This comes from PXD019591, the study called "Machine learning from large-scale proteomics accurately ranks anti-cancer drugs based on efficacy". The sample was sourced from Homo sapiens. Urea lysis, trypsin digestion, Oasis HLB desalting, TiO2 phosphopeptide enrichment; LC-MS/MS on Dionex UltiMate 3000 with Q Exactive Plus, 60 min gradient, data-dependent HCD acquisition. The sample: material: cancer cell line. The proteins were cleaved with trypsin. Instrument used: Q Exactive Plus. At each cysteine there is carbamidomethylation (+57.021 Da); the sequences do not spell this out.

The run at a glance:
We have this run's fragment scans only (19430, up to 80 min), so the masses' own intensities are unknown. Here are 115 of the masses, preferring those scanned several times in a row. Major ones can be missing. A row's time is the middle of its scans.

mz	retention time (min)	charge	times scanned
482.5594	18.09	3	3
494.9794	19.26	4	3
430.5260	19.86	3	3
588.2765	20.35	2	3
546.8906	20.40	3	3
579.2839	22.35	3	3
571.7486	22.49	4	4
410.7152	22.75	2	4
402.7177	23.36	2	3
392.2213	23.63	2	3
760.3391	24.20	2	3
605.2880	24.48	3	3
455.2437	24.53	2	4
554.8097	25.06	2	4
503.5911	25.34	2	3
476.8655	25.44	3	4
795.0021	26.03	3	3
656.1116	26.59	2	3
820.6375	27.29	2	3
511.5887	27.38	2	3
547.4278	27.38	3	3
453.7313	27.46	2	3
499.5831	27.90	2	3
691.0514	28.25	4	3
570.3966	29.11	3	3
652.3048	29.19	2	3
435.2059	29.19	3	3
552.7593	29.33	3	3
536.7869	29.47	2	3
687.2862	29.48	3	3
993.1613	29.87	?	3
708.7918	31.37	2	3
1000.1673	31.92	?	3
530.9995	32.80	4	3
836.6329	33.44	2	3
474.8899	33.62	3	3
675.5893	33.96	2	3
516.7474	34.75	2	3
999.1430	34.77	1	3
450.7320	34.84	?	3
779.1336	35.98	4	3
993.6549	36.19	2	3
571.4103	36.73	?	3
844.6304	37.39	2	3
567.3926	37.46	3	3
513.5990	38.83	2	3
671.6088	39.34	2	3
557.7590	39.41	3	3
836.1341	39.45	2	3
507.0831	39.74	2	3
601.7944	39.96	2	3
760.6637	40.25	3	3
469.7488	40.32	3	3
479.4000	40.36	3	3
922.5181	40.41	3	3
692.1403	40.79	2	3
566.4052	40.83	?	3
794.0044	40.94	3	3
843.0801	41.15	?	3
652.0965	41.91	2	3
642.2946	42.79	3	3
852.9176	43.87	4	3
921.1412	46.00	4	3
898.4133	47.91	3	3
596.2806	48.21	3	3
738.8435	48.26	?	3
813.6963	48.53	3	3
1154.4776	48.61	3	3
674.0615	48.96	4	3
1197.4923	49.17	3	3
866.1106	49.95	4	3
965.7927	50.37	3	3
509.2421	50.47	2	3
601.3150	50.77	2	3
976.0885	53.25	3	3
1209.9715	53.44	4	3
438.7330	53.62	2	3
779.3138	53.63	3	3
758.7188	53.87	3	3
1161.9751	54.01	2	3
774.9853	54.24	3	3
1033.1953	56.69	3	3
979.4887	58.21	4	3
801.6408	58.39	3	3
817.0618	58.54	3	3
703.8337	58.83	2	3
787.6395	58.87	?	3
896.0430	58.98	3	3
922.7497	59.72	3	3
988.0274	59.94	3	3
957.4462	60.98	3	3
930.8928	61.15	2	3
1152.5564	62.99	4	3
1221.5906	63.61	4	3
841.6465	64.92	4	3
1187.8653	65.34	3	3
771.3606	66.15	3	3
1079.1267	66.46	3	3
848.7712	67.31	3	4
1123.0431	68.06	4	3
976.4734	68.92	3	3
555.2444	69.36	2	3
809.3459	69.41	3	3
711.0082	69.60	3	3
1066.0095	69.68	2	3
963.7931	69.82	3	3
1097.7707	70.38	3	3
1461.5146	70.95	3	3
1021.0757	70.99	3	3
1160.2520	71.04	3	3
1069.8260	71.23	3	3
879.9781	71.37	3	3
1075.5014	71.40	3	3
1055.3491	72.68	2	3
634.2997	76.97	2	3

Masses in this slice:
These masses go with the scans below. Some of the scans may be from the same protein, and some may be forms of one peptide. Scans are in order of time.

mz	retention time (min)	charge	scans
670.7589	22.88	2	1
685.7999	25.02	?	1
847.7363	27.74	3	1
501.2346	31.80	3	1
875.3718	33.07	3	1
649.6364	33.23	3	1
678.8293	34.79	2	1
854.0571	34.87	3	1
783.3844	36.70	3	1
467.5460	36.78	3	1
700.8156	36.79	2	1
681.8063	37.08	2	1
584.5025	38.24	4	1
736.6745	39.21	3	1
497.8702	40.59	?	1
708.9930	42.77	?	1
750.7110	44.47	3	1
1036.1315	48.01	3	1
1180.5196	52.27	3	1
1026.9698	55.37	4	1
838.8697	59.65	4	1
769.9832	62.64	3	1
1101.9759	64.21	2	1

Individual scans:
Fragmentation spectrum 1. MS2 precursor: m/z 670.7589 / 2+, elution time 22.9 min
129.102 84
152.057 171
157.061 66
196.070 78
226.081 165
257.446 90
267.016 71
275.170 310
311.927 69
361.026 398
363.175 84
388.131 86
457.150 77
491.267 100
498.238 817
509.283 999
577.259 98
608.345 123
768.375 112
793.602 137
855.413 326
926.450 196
Peptide call: SCS[Phospho]ASCVPHGAK - leaning; or S[Phospho]CSASCVPHGAK - doubtful
From: Tyrosine-protein kinase ABL1 (ABL1, P00519)
Assignments, assuming the first: 129.102 (y1-H2O) | 275.170 (y3) | 363.175 (int PHGA) | 388.131 (b4-H3PO4) | 498.238 (y10-H3PO4 2+) | 509.283 (y5) | 608.345 (y6) | 768.375 (y7) | 855.413 (y8) | 926.450 (y9)

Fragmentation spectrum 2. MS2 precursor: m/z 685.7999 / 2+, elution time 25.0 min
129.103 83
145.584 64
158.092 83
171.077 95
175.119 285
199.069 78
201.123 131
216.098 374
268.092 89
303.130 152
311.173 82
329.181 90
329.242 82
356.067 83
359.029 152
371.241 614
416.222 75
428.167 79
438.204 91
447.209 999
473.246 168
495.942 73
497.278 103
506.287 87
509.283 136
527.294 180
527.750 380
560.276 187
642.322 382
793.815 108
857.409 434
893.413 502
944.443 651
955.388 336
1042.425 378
Peptide call: LSQSSQDSS[Phospho]PVR - leaning; or LSQSSQDS[Phospho]SPVR - doubtful
From: Histone acetyltransferase KAT7 (KAT7, O95251)
Assignments, assuming the first: 158.092 (y1-NH3) | 175.119 (y1) | 201.123 (b2) | 216.098 (int SQ) | 303.130 (int SQS) | 311.173 (b3-H2O) | 329.181 (b3) | 371.241 (y3) | 527.294 (y5-H3PO4) | 642.322 (y6-H3PO4) | 857.409 (y8-H3PO4) | 944.443 (y9-H3PO4) | 955.388 (y8) | 1042.425 (y9)

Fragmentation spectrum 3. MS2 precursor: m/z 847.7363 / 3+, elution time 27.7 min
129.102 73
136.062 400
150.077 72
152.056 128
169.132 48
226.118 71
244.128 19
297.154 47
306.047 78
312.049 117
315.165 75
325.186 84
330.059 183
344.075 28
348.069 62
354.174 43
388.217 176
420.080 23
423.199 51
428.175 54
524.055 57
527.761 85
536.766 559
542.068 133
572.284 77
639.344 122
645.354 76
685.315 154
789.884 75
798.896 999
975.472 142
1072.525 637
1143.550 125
Peptide call: DKAPVQPQQS[Phospho]PAAAPGGTDEKPSGK - fairly confident
From: 26S proteasome non-ATPase regulatory subunit 2 (PSMD2, Q13200)
Assignments: 129.102 (y1-H2O) | 226.118 (b2-H2O) | 244.128 (b2) | 297.154 (b3-H2O) | 315.165 (b3) | 325.186 (int PVQ) | 354.174 (int QPQ) | 388.217 (y4) | 428.175 (int PGGTD) | 527.761 (y11-H2O 2+) | 536.766 (y11 2+) | 572.284 (y12 2+) | 639.344 (b6) | 645.354 (y6) | 975.472 (y10) | 1072.525 (y11) | 1143.550 (y12)

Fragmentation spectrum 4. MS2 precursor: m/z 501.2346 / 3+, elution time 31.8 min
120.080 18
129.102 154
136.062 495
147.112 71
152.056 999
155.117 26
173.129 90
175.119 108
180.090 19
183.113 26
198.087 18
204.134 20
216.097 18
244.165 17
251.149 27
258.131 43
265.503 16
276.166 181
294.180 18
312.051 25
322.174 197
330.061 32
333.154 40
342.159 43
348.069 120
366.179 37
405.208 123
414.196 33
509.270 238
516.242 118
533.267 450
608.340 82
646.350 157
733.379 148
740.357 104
Peptide call: TKDSGS[Phospho]ISLQETR - doubtful; or TKDS[Phospho]GSISLQETR - doubtful; or T[Phospho]KDSGSISLQETR - doubtful
From: STE20-like serine/threonine-protein kinase (SLK, Q9H2G2)
Assignments, assuming the first: 175.119 (y1) | 258.131 (y4-H2O 2+) | 276.166 (y2) | 405.208 (y3) | 414.196 (b4-H2O) | 516.242 (y4-NH3) | 533.267 (y4) | 646.350 (y5) | 733.379 (y6)

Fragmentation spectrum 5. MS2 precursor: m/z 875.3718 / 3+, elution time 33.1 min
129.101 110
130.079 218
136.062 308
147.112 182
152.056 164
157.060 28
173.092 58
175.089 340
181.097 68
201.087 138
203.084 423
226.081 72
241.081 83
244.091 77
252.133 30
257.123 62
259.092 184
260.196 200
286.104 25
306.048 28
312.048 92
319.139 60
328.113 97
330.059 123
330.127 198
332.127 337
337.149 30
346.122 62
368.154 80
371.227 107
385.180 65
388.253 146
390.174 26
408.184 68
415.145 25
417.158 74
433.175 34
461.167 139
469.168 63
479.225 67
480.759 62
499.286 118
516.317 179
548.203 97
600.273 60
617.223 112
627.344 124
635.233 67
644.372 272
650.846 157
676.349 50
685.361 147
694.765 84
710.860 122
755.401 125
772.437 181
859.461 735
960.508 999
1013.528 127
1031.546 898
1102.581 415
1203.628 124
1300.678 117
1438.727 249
Peptide call: MAEESSSSSSSSS[Phospho]PTAATSQQQQLK - tentative; or MAEESSSSSSSS[Phospho]SPTAATSQQQQLK - doubtful; or MAEESSSSSSS[Phospho]SSPTAATSQQQQLK - doubtful; or MAEESSSS[Phospho]SSSSSPTAATSQQQQLK - doubtful
From: Cullin-4B (CUL4B, Q13620), if the peptide is right
Assignments, assuming the first: 129.101 (y1-H2O) | 147.112 (y1) | 173.092 (int TA) | 175.089 (a2) | 201.087 (int AE) | 203.084 (b2) | 241.081 (int EE-H2O) | 257.123 (int QQ) | 259.092 (int EE) | 260.196 (y2) | 328.113 (int EES-H2O) | 330.127 (int AEE) | 332.127 (b3) | 346.122 (int EES) | 371.227 (y3-NH3) | 385.180 (int QQQ) | 388.253 (y3) | 417.158 (int AEES) | 433.175 (a4) | 461.167 (b4) | 480.759 (y8 2+) | 499.286 (y4-NH3) | 516.317 (y4) | 548.203 (b5) | 617.223 (b6-H2O) | 627.344 (y5-NH3) | 635.233 (b6) | 644.372 (y5) | 650.846 (y12 2+) | 685.361 (y13-H3PO4 2+) | 755.401 (y6-NH3) | 859.461 (y7) | 960.508 (y8) | 1013.528 (y9-H2O) | 1031.546 (y9) | 1102.581 (y10) | 1203.628 (y11) | 1300.678 (y12)

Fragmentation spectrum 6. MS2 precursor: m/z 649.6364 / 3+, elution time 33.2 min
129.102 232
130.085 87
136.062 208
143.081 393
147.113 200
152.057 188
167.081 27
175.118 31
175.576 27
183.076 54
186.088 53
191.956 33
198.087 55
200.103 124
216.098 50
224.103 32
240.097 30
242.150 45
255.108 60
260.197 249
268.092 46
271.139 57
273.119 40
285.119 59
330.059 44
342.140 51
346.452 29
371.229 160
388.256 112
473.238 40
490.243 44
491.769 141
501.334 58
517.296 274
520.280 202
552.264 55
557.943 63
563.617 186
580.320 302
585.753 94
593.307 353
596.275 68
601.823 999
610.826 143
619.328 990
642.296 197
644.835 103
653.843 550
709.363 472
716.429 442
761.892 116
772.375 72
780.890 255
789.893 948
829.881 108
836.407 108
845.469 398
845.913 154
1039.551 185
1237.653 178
Peptide call: AAQGSQS[Phospho]PTGHEGGTIQLK - fairly confident
From: Trophinin (TRO, Q12816)
Assignments: 129.102 (y1-H2O) | 130.085 (y1-NH3) | 143.081 (b2) | 147.113 (y1) | 186.088 (int QG) | 198.087 (int SQ-H2O) | 200.103 (int AQ) | 216.098 (int SQ) | 242.150 (int IQ) | 255.108 (int QGS-H2O) | 260.197 (y2) | 271.139 (b3) | 273.119 (int QGS) | 371.229 (y3-NH3) | 388.256 (y3) | 491.769 (y9 2+) | 501.334 (y4) | 520.280 (y10 2+) | 619.328 (y12 2+) | 653.843 (y13-H3PO4 2+) | 716.429 (y7) | 789.893 (y16-H3PO4 2+) | 829.881 (y16-H2O 2+) | 845.469 (y8) | 1039.551 (y10) | 1237.653 (y12)

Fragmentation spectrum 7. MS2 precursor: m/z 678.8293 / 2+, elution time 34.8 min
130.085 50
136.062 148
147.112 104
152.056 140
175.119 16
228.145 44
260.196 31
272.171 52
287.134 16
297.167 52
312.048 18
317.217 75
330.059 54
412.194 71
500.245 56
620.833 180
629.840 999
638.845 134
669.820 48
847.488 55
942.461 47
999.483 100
Peptide call: RAS[Phospho]DTSLTQGLK - fairly confident
From: Serine/threonine-protein kinase SIK1 (SIK1, P57059)
Assignments: 130.085 (y1-NH3) | 147.112 (y1) | 228.145 (b2) | 260.196 (y2) | 287.134 (int TQG) | 297.167 (b3-H3PO4) | 317.217 (y3) | 412.194 (b4-H3PO4) | 500.245 (b10-H3PO4 2+) | 629.840 (parent-H3PO4 2+) | 669.820 (parent-H2O 2+) | 847.488 (y8) | 942.461 (b9-H3PO4) | 999.483 (b10-H3PO4)

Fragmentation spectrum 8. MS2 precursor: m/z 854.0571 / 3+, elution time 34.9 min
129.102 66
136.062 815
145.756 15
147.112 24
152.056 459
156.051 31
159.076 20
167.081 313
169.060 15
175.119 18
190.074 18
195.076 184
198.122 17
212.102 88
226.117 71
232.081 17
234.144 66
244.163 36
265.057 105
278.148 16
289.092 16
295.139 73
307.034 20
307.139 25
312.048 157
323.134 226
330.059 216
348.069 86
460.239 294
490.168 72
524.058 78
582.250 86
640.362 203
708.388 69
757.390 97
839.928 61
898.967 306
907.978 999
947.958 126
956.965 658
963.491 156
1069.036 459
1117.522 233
Peptide call: ASPS[Phospho]PQPSSQPLQIHRQT[Phospho]PESK - leaning; or AS[Phospho]PSPQPSSQPLQIHRQT[Phospho]PESK - doubtful
From: Echinoderm microtubule-associated protein-like 4 (EML4, Q9HC35)
Assignments, assuming the first: 129.102 (y1-H2O) | 147.112 (y1) | 159.076 (b2) | 234.144 (y2) | 460.239 (y4) | 490.168 (int PS[Phospho]PQ) | 708.388 (y12-H3PO4 2+) | 907.978 (y16-H3PO4 2+) | 947.958 (y16-H2O 2+) | 956.965 (y16 2+)

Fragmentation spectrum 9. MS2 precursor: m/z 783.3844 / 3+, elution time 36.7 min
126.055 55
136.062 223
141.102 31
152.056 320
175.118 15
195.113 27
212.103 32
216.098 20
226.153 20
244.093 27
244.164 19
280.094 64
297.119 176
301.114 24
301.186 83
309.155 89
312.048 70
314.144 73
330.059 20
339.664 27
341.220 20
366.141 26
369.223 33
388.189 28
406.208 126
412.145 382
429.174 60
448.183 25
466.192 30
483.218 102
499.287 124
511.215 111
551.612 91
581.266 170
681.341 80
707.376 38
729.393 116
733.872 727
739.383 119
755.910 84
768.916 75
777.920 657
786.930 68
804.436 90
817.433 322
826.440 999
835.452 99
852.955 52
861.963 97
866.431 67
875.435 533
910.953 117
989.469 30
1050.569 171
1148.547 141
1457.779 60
Peptide call: QGQDVAPPPNPVPQRTS[Phospho]PTGPK - leaning; or QGQDVAPPPNPVPQRT[Phospho]SPTGPK - doubtful
From: Isoform 2 of Microtubule-associated protein RP/EB family member 3 (MAPRE3, Q9UPY8-2)
Assignments, assuming the first: 195.113 (int PP) | 212.103 (int PN) | 216.098 (int QD-CO) | 226.153 (y2-H2O) | 244.093 (int QD) | 244.164 (y2) | 297.119 (b3-NH3) | 301.114 (int GQD) | 301.186 (y3) | 309.155 (int PPN) | 314.144 (b3) | 406.208 (int PPPN) | 412.145 (b4-NH3) | 429.174 (b4) | 499.287 (y5) | 511.215 (b5-NH3) | 581.266 (b6-H2O) | 729.393 (y14-H3PO4 2+) | 777.920 (y15-H3PO4 2+) | 826.440 (y16-H3PO4 2+) | 861.963 (y17-H3PO4 2+) | 866.431 (y16-H2O 2+) | 875.435 (y16 2+) | 910.953 (y17 2+) | 1050.569 (y10-H3PO4) | 1148.547 (y10) | 1457.779 (y14-H3PO4)

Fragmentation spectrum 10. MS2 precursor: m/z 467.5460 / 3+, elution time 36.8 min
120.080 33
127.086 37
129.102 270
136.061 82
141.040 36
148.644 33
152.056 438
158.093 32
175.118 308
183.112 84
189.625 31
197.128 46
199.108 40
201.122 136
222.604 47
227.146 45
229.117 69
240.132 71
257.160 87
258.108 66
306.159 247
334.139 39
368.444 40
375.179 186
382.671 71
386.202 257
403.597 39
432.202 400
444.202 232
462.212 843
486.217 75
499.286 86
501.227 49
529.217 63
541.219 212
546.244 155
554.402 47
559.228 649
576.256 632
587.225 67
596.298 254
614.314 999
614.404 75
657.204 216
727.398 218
Peptide call: KQELDLNSS[Phospho]MR - fairly confident
From: Protein PALS1 (PALS1, Q8N3R9)
Assignments: 120.080 (b2-H2O 2+) | 158.093 (y1-NH3) | 175.118 (y1) | 201.122 (int LD-CO) | 229.117 (int LD) | 240.132 (b2-NH3) | 257.160 (b2) | 258.108 (int QE) | 306.159 (y2) | 375.179 (y3-H3PO4) | 386.202 (b3) | 462.212 (y4-H3PO4) | 486.217 (int QELD) | 499.286 (b4) | 576.256 (y5-H3PO4) | 596.298 (b5-H2O) | 614.314 (b5) | 657.204 (y5-NH3) | 727.398 (b6)

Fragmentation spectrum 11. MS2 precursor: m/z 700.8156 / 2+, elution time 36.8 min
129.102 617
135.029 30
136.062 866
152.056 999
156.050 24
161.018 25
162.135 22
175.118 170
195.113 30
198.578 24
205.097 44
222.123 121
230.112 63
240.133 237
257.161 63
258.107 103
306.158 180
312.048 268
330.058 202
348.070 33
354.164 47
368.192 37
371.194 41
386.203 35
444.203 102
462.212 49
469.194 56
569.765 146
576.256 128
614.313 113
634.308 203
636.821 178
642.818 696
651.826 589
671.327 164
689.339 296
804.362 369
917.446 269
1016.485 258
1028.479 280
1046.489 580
Same neutral mass as scan 10, at another charge and at about the same time. The peaks in common include scan 10's b2, b3, b5, y1 and y2.
Peptide call: KQELDLNSS[Phospho]MR - leaning; or KQELDLNS[Phospho]SMR - doubtful
From: Protein PALS1 (PALS1, Q8N3R9)
Assignments, assuming the first: 175.118 (y1) | 240.133 (b2-NH3) | 257.161 (b2) | 306.158 (y2) | 368.192 (b3-H2O) | 371.194 (int QEL) | 386.203 (b3) | 462.212 (y4-H3PO4) | 576.256 (y5-H3PO4) | 614.313 (b5) | 651.826 (parent-H3PO4 2+) | 689.339 (y6-H3PO4) | 804.362 (y7-H3PO4) | 917.446 (y8-H3PO4) | 1046.489 (y9-H3PO4)

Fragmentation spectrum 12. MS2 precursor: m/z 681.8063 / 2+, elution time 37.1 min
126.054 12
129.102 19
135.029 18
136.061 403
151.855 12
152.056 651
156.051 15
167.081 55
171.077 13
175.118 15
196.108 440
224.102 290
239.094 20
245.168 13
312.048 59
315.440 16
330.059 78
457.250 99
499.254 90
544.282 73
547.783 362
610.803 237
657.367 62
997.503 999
Peptide call: TS[Phospho]PPGGELSPGAGR - leaning; or T[Phospho]SPPGGELSPGAGR - doubtful
From: Forkhead box protein C2 (FOXC2, Q99958)
Assignments, assuming the first: 171.077 (b2-H3PO4) | 175.118 (y1) | 457.250 (y5) | 499.254 (y11 2+) | 544.282 (y6) | 547.783 (y12 2+) | 657.367 (y7) | 997.503 (y11)

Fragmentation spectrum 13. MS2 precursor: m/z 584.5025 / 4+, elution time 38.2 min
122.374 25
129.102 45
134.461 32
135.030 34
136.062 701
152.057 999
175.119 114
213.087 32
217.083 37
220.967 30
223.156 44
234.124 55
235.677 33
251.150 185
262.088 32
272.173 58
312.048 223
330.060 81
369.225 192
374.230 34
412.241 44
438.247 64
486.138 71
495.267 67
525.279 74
Peptide call: LHDFLAHSSEESEETSS[Phospho]PPR - fairly confident
From: Transcriptional regulator ATRX (ATRX, P46100)
Assignments: 175.119 (y1) | 223.156 (a2) | 251.150 (b2) | 272.173 (y2) | 369.225 (y3) | 438.247 (y4-H3PO4) | 525.279 (y5-H3PO4)

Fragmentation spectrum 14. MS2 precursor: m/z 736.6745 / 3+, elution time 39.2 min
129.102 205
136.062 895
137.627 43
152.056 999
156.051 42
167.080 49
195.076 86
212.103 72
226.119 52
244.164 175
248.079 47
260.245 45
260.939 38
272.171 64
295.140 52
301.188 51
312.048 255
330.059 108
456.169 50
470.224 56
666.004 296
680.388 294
Peptide call: NPEDKS[Phospho]PQLSLS[Phospho]PRPASPK - doubtful; or NPEDKS[Phospho]PQLSLSPRPAS[Phospho]PK - doubtful; or NPEDKS[Phospho]PQLS[Phospho]LSPRPASPK - doubtful
From: Protein Wiz (WIZ, O95785), if the peptide is right
Assignments, assuming the first: 129.102 (y1-H2O) | 195.076 (b2-NH3) | 212.103 (b2) | 244.164 (y2) | 456.169 (b4) | 680.388 (y13-H3PO4 2+)

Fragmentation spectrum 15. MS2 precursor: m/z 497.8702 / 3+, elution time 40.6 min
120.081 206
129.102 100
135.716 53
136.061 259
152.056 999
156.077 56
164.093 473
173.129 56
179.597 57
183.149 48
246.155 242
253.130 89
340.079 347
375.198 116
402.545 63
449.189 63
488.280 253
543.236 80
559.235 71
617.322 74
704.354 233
Peptide call: RMS[Phospho]ADM[Oxidation]SEIEAR - leaning; or RM[Oxidation]S[Phospho]ADMSEIEAR - doubtful
From: Mitogen-activated protein kinase kinase kinase 7 (MAP3K7, O43318)
Assignments, assuming the first: 246.155 (y2) | 375.198 (y3) | 488.280 (y4) | 543.236 (b5-H3PO4) | 617.322 (y5) | 704.354 (y6)

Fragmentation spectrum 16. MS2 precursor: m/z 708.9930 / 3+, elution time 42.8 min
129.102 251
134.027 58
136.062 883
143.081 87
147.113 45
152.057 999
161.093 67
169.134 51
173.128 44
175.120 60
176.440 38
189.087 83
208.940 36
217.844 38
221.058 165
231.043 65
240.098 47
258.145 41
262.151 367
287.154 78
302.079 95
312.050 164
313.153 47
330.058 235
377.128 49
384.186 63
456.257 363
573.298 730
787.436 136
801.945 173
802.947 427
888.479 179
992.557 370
Peptide call: STST[Phospho]PNVHM[Oxidation]VSTTLPVDSR - doubtful; or STSTPNVHM[Oxidation]VS[Phospho]TTLPVDSR - doubtful; or STS[Phospho]TPNVHM[Oxidation]VSTTLPVDSR - doubtful
From: RAF proto-oncogene serine/threonine-protein kinase (RAF1, P04049)
Assignments, assuming the first: 161.093 (a2) | 175.120 (y1) | 189.087 (b2) | 262.151 (y2) | 287.154 (y5 2+) | 573.298 (y5) | 787.436 (y7) | 888.479 (y8)

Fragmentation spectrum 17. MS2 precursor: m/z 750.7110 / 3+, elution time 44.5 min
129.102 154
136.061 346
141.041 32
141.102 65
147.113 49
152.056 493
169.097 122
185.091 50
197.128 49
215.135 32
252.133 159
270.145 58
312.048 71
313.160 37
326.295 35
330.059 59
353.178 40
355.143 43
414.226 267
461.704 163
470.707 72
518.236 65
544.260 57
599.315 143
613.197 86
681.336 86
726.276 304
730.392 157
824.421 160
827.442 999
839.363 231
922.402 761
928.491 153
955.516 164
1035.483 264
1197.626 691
Peptide call: RSS[Phospho]SDLITLPATTPPCPTKK - doubtful; or RS[Phospho]SSDLITLPATTPPCPTKK - doubtful; or RSSS[Phospho]DLITLPATTPPCPTKK - doubtful
From: SH3 and PX domain-containing protein 2A (SH3PXD2A, Q5TCZ1)
Assignments, assuming the first: 129.102 (y1-H2O) | 141.102 (int PA-CO) | 147.113 (y1) | 169.097 (int PA) | 252.133 (int PAT-H2O) | 270.145 (int PAT) | 313.160 (b3-H3PO4) | 355.143 (int PPC) | 414.226 (y7 2+) | 461.704 (b8-H2O 2+) | 470.707 (b8 2+) | 599.315 (y11 2+) | 613.197 (b5) | 681.336 (int PPCPTK) | 726.276 (b6) | 730.392 (y6) | 827.442 (y7) | 839.363 (b7) | 922.402 (b8-H2O) | 928.491 (y8) | 955.516 (b9-H3PO4) | 1035.483 (b9-H2O) | 1197.626 (y11)

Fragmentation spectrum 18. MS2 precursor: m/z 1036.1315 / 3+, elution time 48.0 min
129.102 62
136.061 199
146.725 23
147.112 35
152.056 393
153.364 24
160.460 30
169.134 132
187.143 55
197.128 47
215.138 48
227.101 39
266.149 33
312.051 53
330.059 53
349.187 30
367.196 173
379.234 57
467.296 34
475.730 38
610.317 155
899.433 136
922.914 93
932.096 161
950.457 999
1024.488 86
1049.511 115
Peptide call: LTPVS[Phospho]LSNS[Phospho]PIKGADCQEVPQDKDGYK - doubtful; or LTPVSLS[Phospho]NS[Phospho]PIKGADCQEVPQDKDGYK - doubtful; or LT[Phospho]PVSLSNS[Phospho]PIKGADCQEVPQDKDGYK - doubtful; or LTPVS[Phospho]LS[Phospho]NSPIKGADCQEVPQDKDGYK - doubtful
From: Transcriptional regulator ATRX (ATRX, P46100), if the peptide is right
Assignments, assuming the first: 129.102 (y1-H2O) | 147.112 (y1) | 187.143 (a2) | 197.128 (b2-H2O) | 215.138 (b2) | 349.187 (y3-H2O) | 367.196 (y3) | 467.296 (int PIKGA) | 475.730 (y8 2+) | 610.317 (y5) | 950.457 (y8) | 1024.488 (y18 2+)

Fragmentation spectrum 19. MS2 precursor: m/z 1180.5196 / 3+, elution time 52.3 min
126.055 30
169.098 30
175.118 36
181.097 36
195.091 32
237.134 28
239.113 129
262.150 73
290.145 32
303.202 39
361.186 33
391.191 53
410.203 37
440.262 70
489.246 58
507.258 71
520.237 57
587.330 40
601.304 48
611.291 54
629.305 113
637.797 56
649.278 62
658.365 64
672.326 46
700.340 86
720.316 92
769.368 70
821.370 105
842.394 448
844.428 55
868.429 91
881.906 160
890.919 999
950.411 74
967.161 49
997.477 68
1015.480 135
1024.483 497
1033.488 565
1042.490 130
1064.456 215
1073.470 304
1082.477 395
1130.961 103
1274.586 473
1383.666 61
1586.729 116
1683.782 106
Peptide call: APVSSTES[Phospho]VIQSNTPT[Phospho]PPPSQPLNETAEEESR - doubtful; or APVS[Phospho]STESVIQSNTPT[Phospho]PPPSQPLNETAEEESR - doubtful; or APVSSTES[Phospho]VIQSNT[Phospho]PTPPPSQPLNETAEEESR - doubtful; or APVSS[Phospho]TESVIQSNTPT[Phospho]PPPSQPLNETAEEESR - doubtful
From: Echinoderm microtubule-associated protein-like 4 (EML4, Q9HC35), if the peptide is right
Assignments, assuming the first: 169.098 (b2) | 175.118 (y1) | 262.150 (y2) | 391.191 (y3) | 410.203 (int PPSQ) | 507.258 (int PPPSQ) | 520.237 (y4) | 637.797 (y11 2+) | 649.278 (y5) | 672.326 (b7) | 720.316 (y6) | 821.370 (y7) | 842.394 (y15 2+) | 881.906 (y16-H2O 2+) | 890.919 (y16 2+) | 950.411 (y8) | 1064.456 (y9) | 1274.586 (y11) | 1383.666 (b14-H3PO4) | 1586.729 (y14) | 1683.782 (y15)

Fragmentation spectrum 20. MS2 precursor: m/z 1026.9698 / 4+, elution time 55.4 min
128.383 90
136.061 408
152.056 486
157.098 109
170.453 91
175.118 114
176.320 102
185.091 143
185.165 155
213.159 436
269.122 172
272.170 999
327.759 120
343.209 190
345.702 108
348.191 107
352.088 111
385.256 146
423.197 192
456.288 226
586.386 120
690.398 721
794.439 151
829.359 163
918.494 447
Peptide call: unknown

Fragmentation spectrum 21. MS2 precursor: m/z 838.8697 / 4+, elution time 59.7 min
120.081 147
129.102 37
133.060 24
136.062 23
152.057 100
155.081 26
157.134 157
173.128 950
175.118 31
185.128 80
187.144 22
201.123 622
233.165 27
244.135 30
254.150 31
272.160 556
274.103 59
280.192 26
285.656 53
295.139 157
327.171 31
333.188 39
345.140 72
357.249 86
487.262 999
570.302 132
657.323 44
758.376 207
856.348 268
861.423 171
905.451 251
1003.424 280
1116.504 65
Peptide call: TVAISDAAQLPHDYCTT[Phospho]PGGTLFSTT[Phospho]PGGTR - tentative; or TVAIS[Phospho]DAAQLPHDYCTTPGGTLFSTT[Phospho]PGGTR - doubtful; or TVAISDAAQLPHDY[Phospho]CTTPGGTLFSTT[Phospho]PGGTR - doubtful; or TVAISDAAQLPHDYCT[Phospho]TPGGTLFSTT[Phospho]PGGTR - doubtful
From: Eukaryotic translation initiation factor 4E-binding protein 2 (EIF4EBP2, Q13542)
Assignments, assuming the first: 120.081 (Imm-F) | 155.081 (int PG) | 157.134 (int AI-CO) | 173.128 (a2) | 175.118 (y1) | 185.128 (int AI) | 201.123 (b2) | 244.135 (y5 2+) | 254.150 (b3-H2O) | 272.160 (b3) | 274.103 (int SDA) | 285.656 (y6-H3PO4 2+) | 333.188 (y3) | 345.140 (int SDAA) | 487.262 (y5) | 570.302 (y6-H3PO4) | 758.376 (y8-H3PO4) | 856.348 (y8) | 905.451 (y9-H3PO4) | 1003.424 (y9) | 1116.504 (y10)

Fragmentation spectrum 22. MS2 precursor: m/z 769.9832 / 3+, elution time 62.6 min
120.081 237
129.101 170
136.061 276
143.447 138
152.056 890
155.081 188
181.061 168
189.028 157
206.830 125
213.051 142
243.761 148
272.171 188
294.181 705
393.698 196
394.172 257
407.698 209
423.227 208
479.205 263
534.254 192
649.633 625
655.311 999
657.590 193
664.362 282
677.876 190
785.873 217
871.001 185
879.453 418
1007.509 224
Peptide call: KTEMDKSPFNSPS[Phospho]PQDS[Phospho]PR - doubtful; or KTEMDKSPFNS[Phospho]PSPQDS[Phospho]PR - doubtful; or KTEMDKS[Phospho]PFNSPSPQDS[Phospho]PR - doubtful
From: Nuclear factor 1 C-type (NFIC, P08651), if the peptide is right
Assignments, assuming the first: 120.081 (Imm-F) | 272.171 (y2)

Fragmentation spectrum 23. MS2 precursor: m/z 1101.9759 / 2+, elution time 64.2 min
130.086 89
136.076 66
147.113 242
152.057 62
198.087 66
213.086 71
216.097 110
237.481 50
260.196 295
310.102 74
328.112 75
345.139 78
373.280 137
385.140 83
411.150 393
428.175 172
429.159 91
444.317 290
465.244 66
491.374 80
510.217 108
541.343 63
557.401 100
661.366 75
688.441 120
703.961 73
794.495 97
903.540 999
Peptide call: QSETVDQNSDS[Phospho]DEMLAILK - tentative; or QSETVDQNS[Phospho]DSDEMLAILK - tentative
From: Transcriptional regulator ATRX (ATRX, P46100)
Assignments, assuming the first: 130.086 (y1-NH3) | 147.113 (y1) | 198.087 (b2-H2O) | 216.097 (b2) | 260.196 (y2) | 328.112 (b3-NH3) | 345.139 (b3) | 373.280 (y3) | 428.175 (b4-H2O) | 429.159 (b4-NH3) | 444.317 (y4) | 557.401 (y5) | 688.441 (y6)

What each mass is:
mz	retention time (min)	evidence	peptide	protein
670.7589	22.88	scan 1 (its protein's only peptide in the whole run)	SCS[Phospho]ASCVPHGAK (site uncertain)	ABL1 (rests on one peptide)
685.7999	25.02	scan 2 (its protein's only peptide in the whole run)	LSQSSQDSS[Phospho]PVR (site uncertain)	KAT7 (rests on one peptide)
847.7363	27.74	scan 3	DKAPVQPQQS[Phospho]PAAAPGGTDEKPSGK	PSMD2
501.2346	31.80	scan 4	TKDSGS[Phospho]ISLQETR (site uncertain)	SLK
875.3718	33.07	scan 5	MAEESSSSSSSSS[Phospho]PTAATSQQQQLK (uncertain)	CUL4B, if the peptide is right
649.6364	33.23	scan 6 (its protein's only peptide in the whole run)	AAQGSQS[Phospho]PTGHEGGTIQLK	TRO (rests on one peptide)
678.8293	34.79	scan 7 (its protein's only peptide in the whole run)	RAS[Phospho]DTSLTQGLK	SIK1 (rests on one peptide)
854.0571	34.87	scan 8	ASPS[Phospho]PQPSSQPLQIHRQT[Phospho]PESK (site uncertain)	EML4
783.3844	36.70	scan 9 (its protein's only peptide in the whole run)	QGQDVAPPPNPVPQRTS[Phospho]PTGPK (site uncertain)	MAPRE3 (rests on one peptide)
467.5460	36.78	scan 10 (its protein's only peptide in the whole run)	KQELDLNSS[Phospho]MR	PALS1 (rests on one peptide)
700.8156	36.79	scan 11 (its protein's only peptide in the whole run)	KQELDLNSS[Phospho]MR (site uncertain)	PALS1 (rests on one peptide)
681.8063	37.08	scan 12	TS[Phospho]PPGGELSPGAGR (site uncertain)	FOXC2
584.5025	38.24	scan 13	LHDFLAHSSEESEETSS[Phospho]PPR	ATRX
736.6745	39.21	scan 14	NPEDKS[Phospho]PQLSLS[Phospho]PRPASPK (only a guess)	WIZ, if the peptide is right
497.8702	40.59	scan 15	RMS[Phospho]ADM[Oxidation]SEIEAR (site uncertain)	MAP3K7
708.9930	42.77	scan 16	STST[Phospho]PNVHM[Oxidation]VSTTLPVDSR (site uncertain)	RAF1
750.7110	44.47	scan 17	RSS[Phospho]SDLITLPATTPPCPTKK (site uncertain)	SH3PXD2A
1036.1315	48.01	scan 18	LTPVS[Phospho]LSNS[Phospho]PIKGADCQEVPQDKDGYK (only a guess)	ATRX, if the peptide is right
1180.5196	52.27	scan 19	APVSSTES[Phospho]VIQSNTPT[Phospho]PPPSQPLNETAEEESR (only a guess)	EML4, if the peptide is right
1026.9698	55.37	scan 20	unknown	-
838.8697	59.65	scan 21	TVAISDAAQLPHDYCTT[Phospho]PGGTLFSTT[Phospho]PGGTR (site uncertain)	EIF4EBP2
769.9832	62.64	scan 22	KTEMDKSPFNSPS[Phospho]PQDS[Phospho]PR (only a guess)	NFIC, if the peptide is right
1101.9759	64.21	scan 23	QSETVDQNSDS[Phospho]DEMLAILK (site uncertain)	ATRX

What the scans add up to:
- Scans 13 and 23: 2 peptides of Transcriptional regulator ATRX (ATRX, P46100). These scans cover residues 18-37 and 721-739 of its 2492 residues. Scan 18 may belong here too.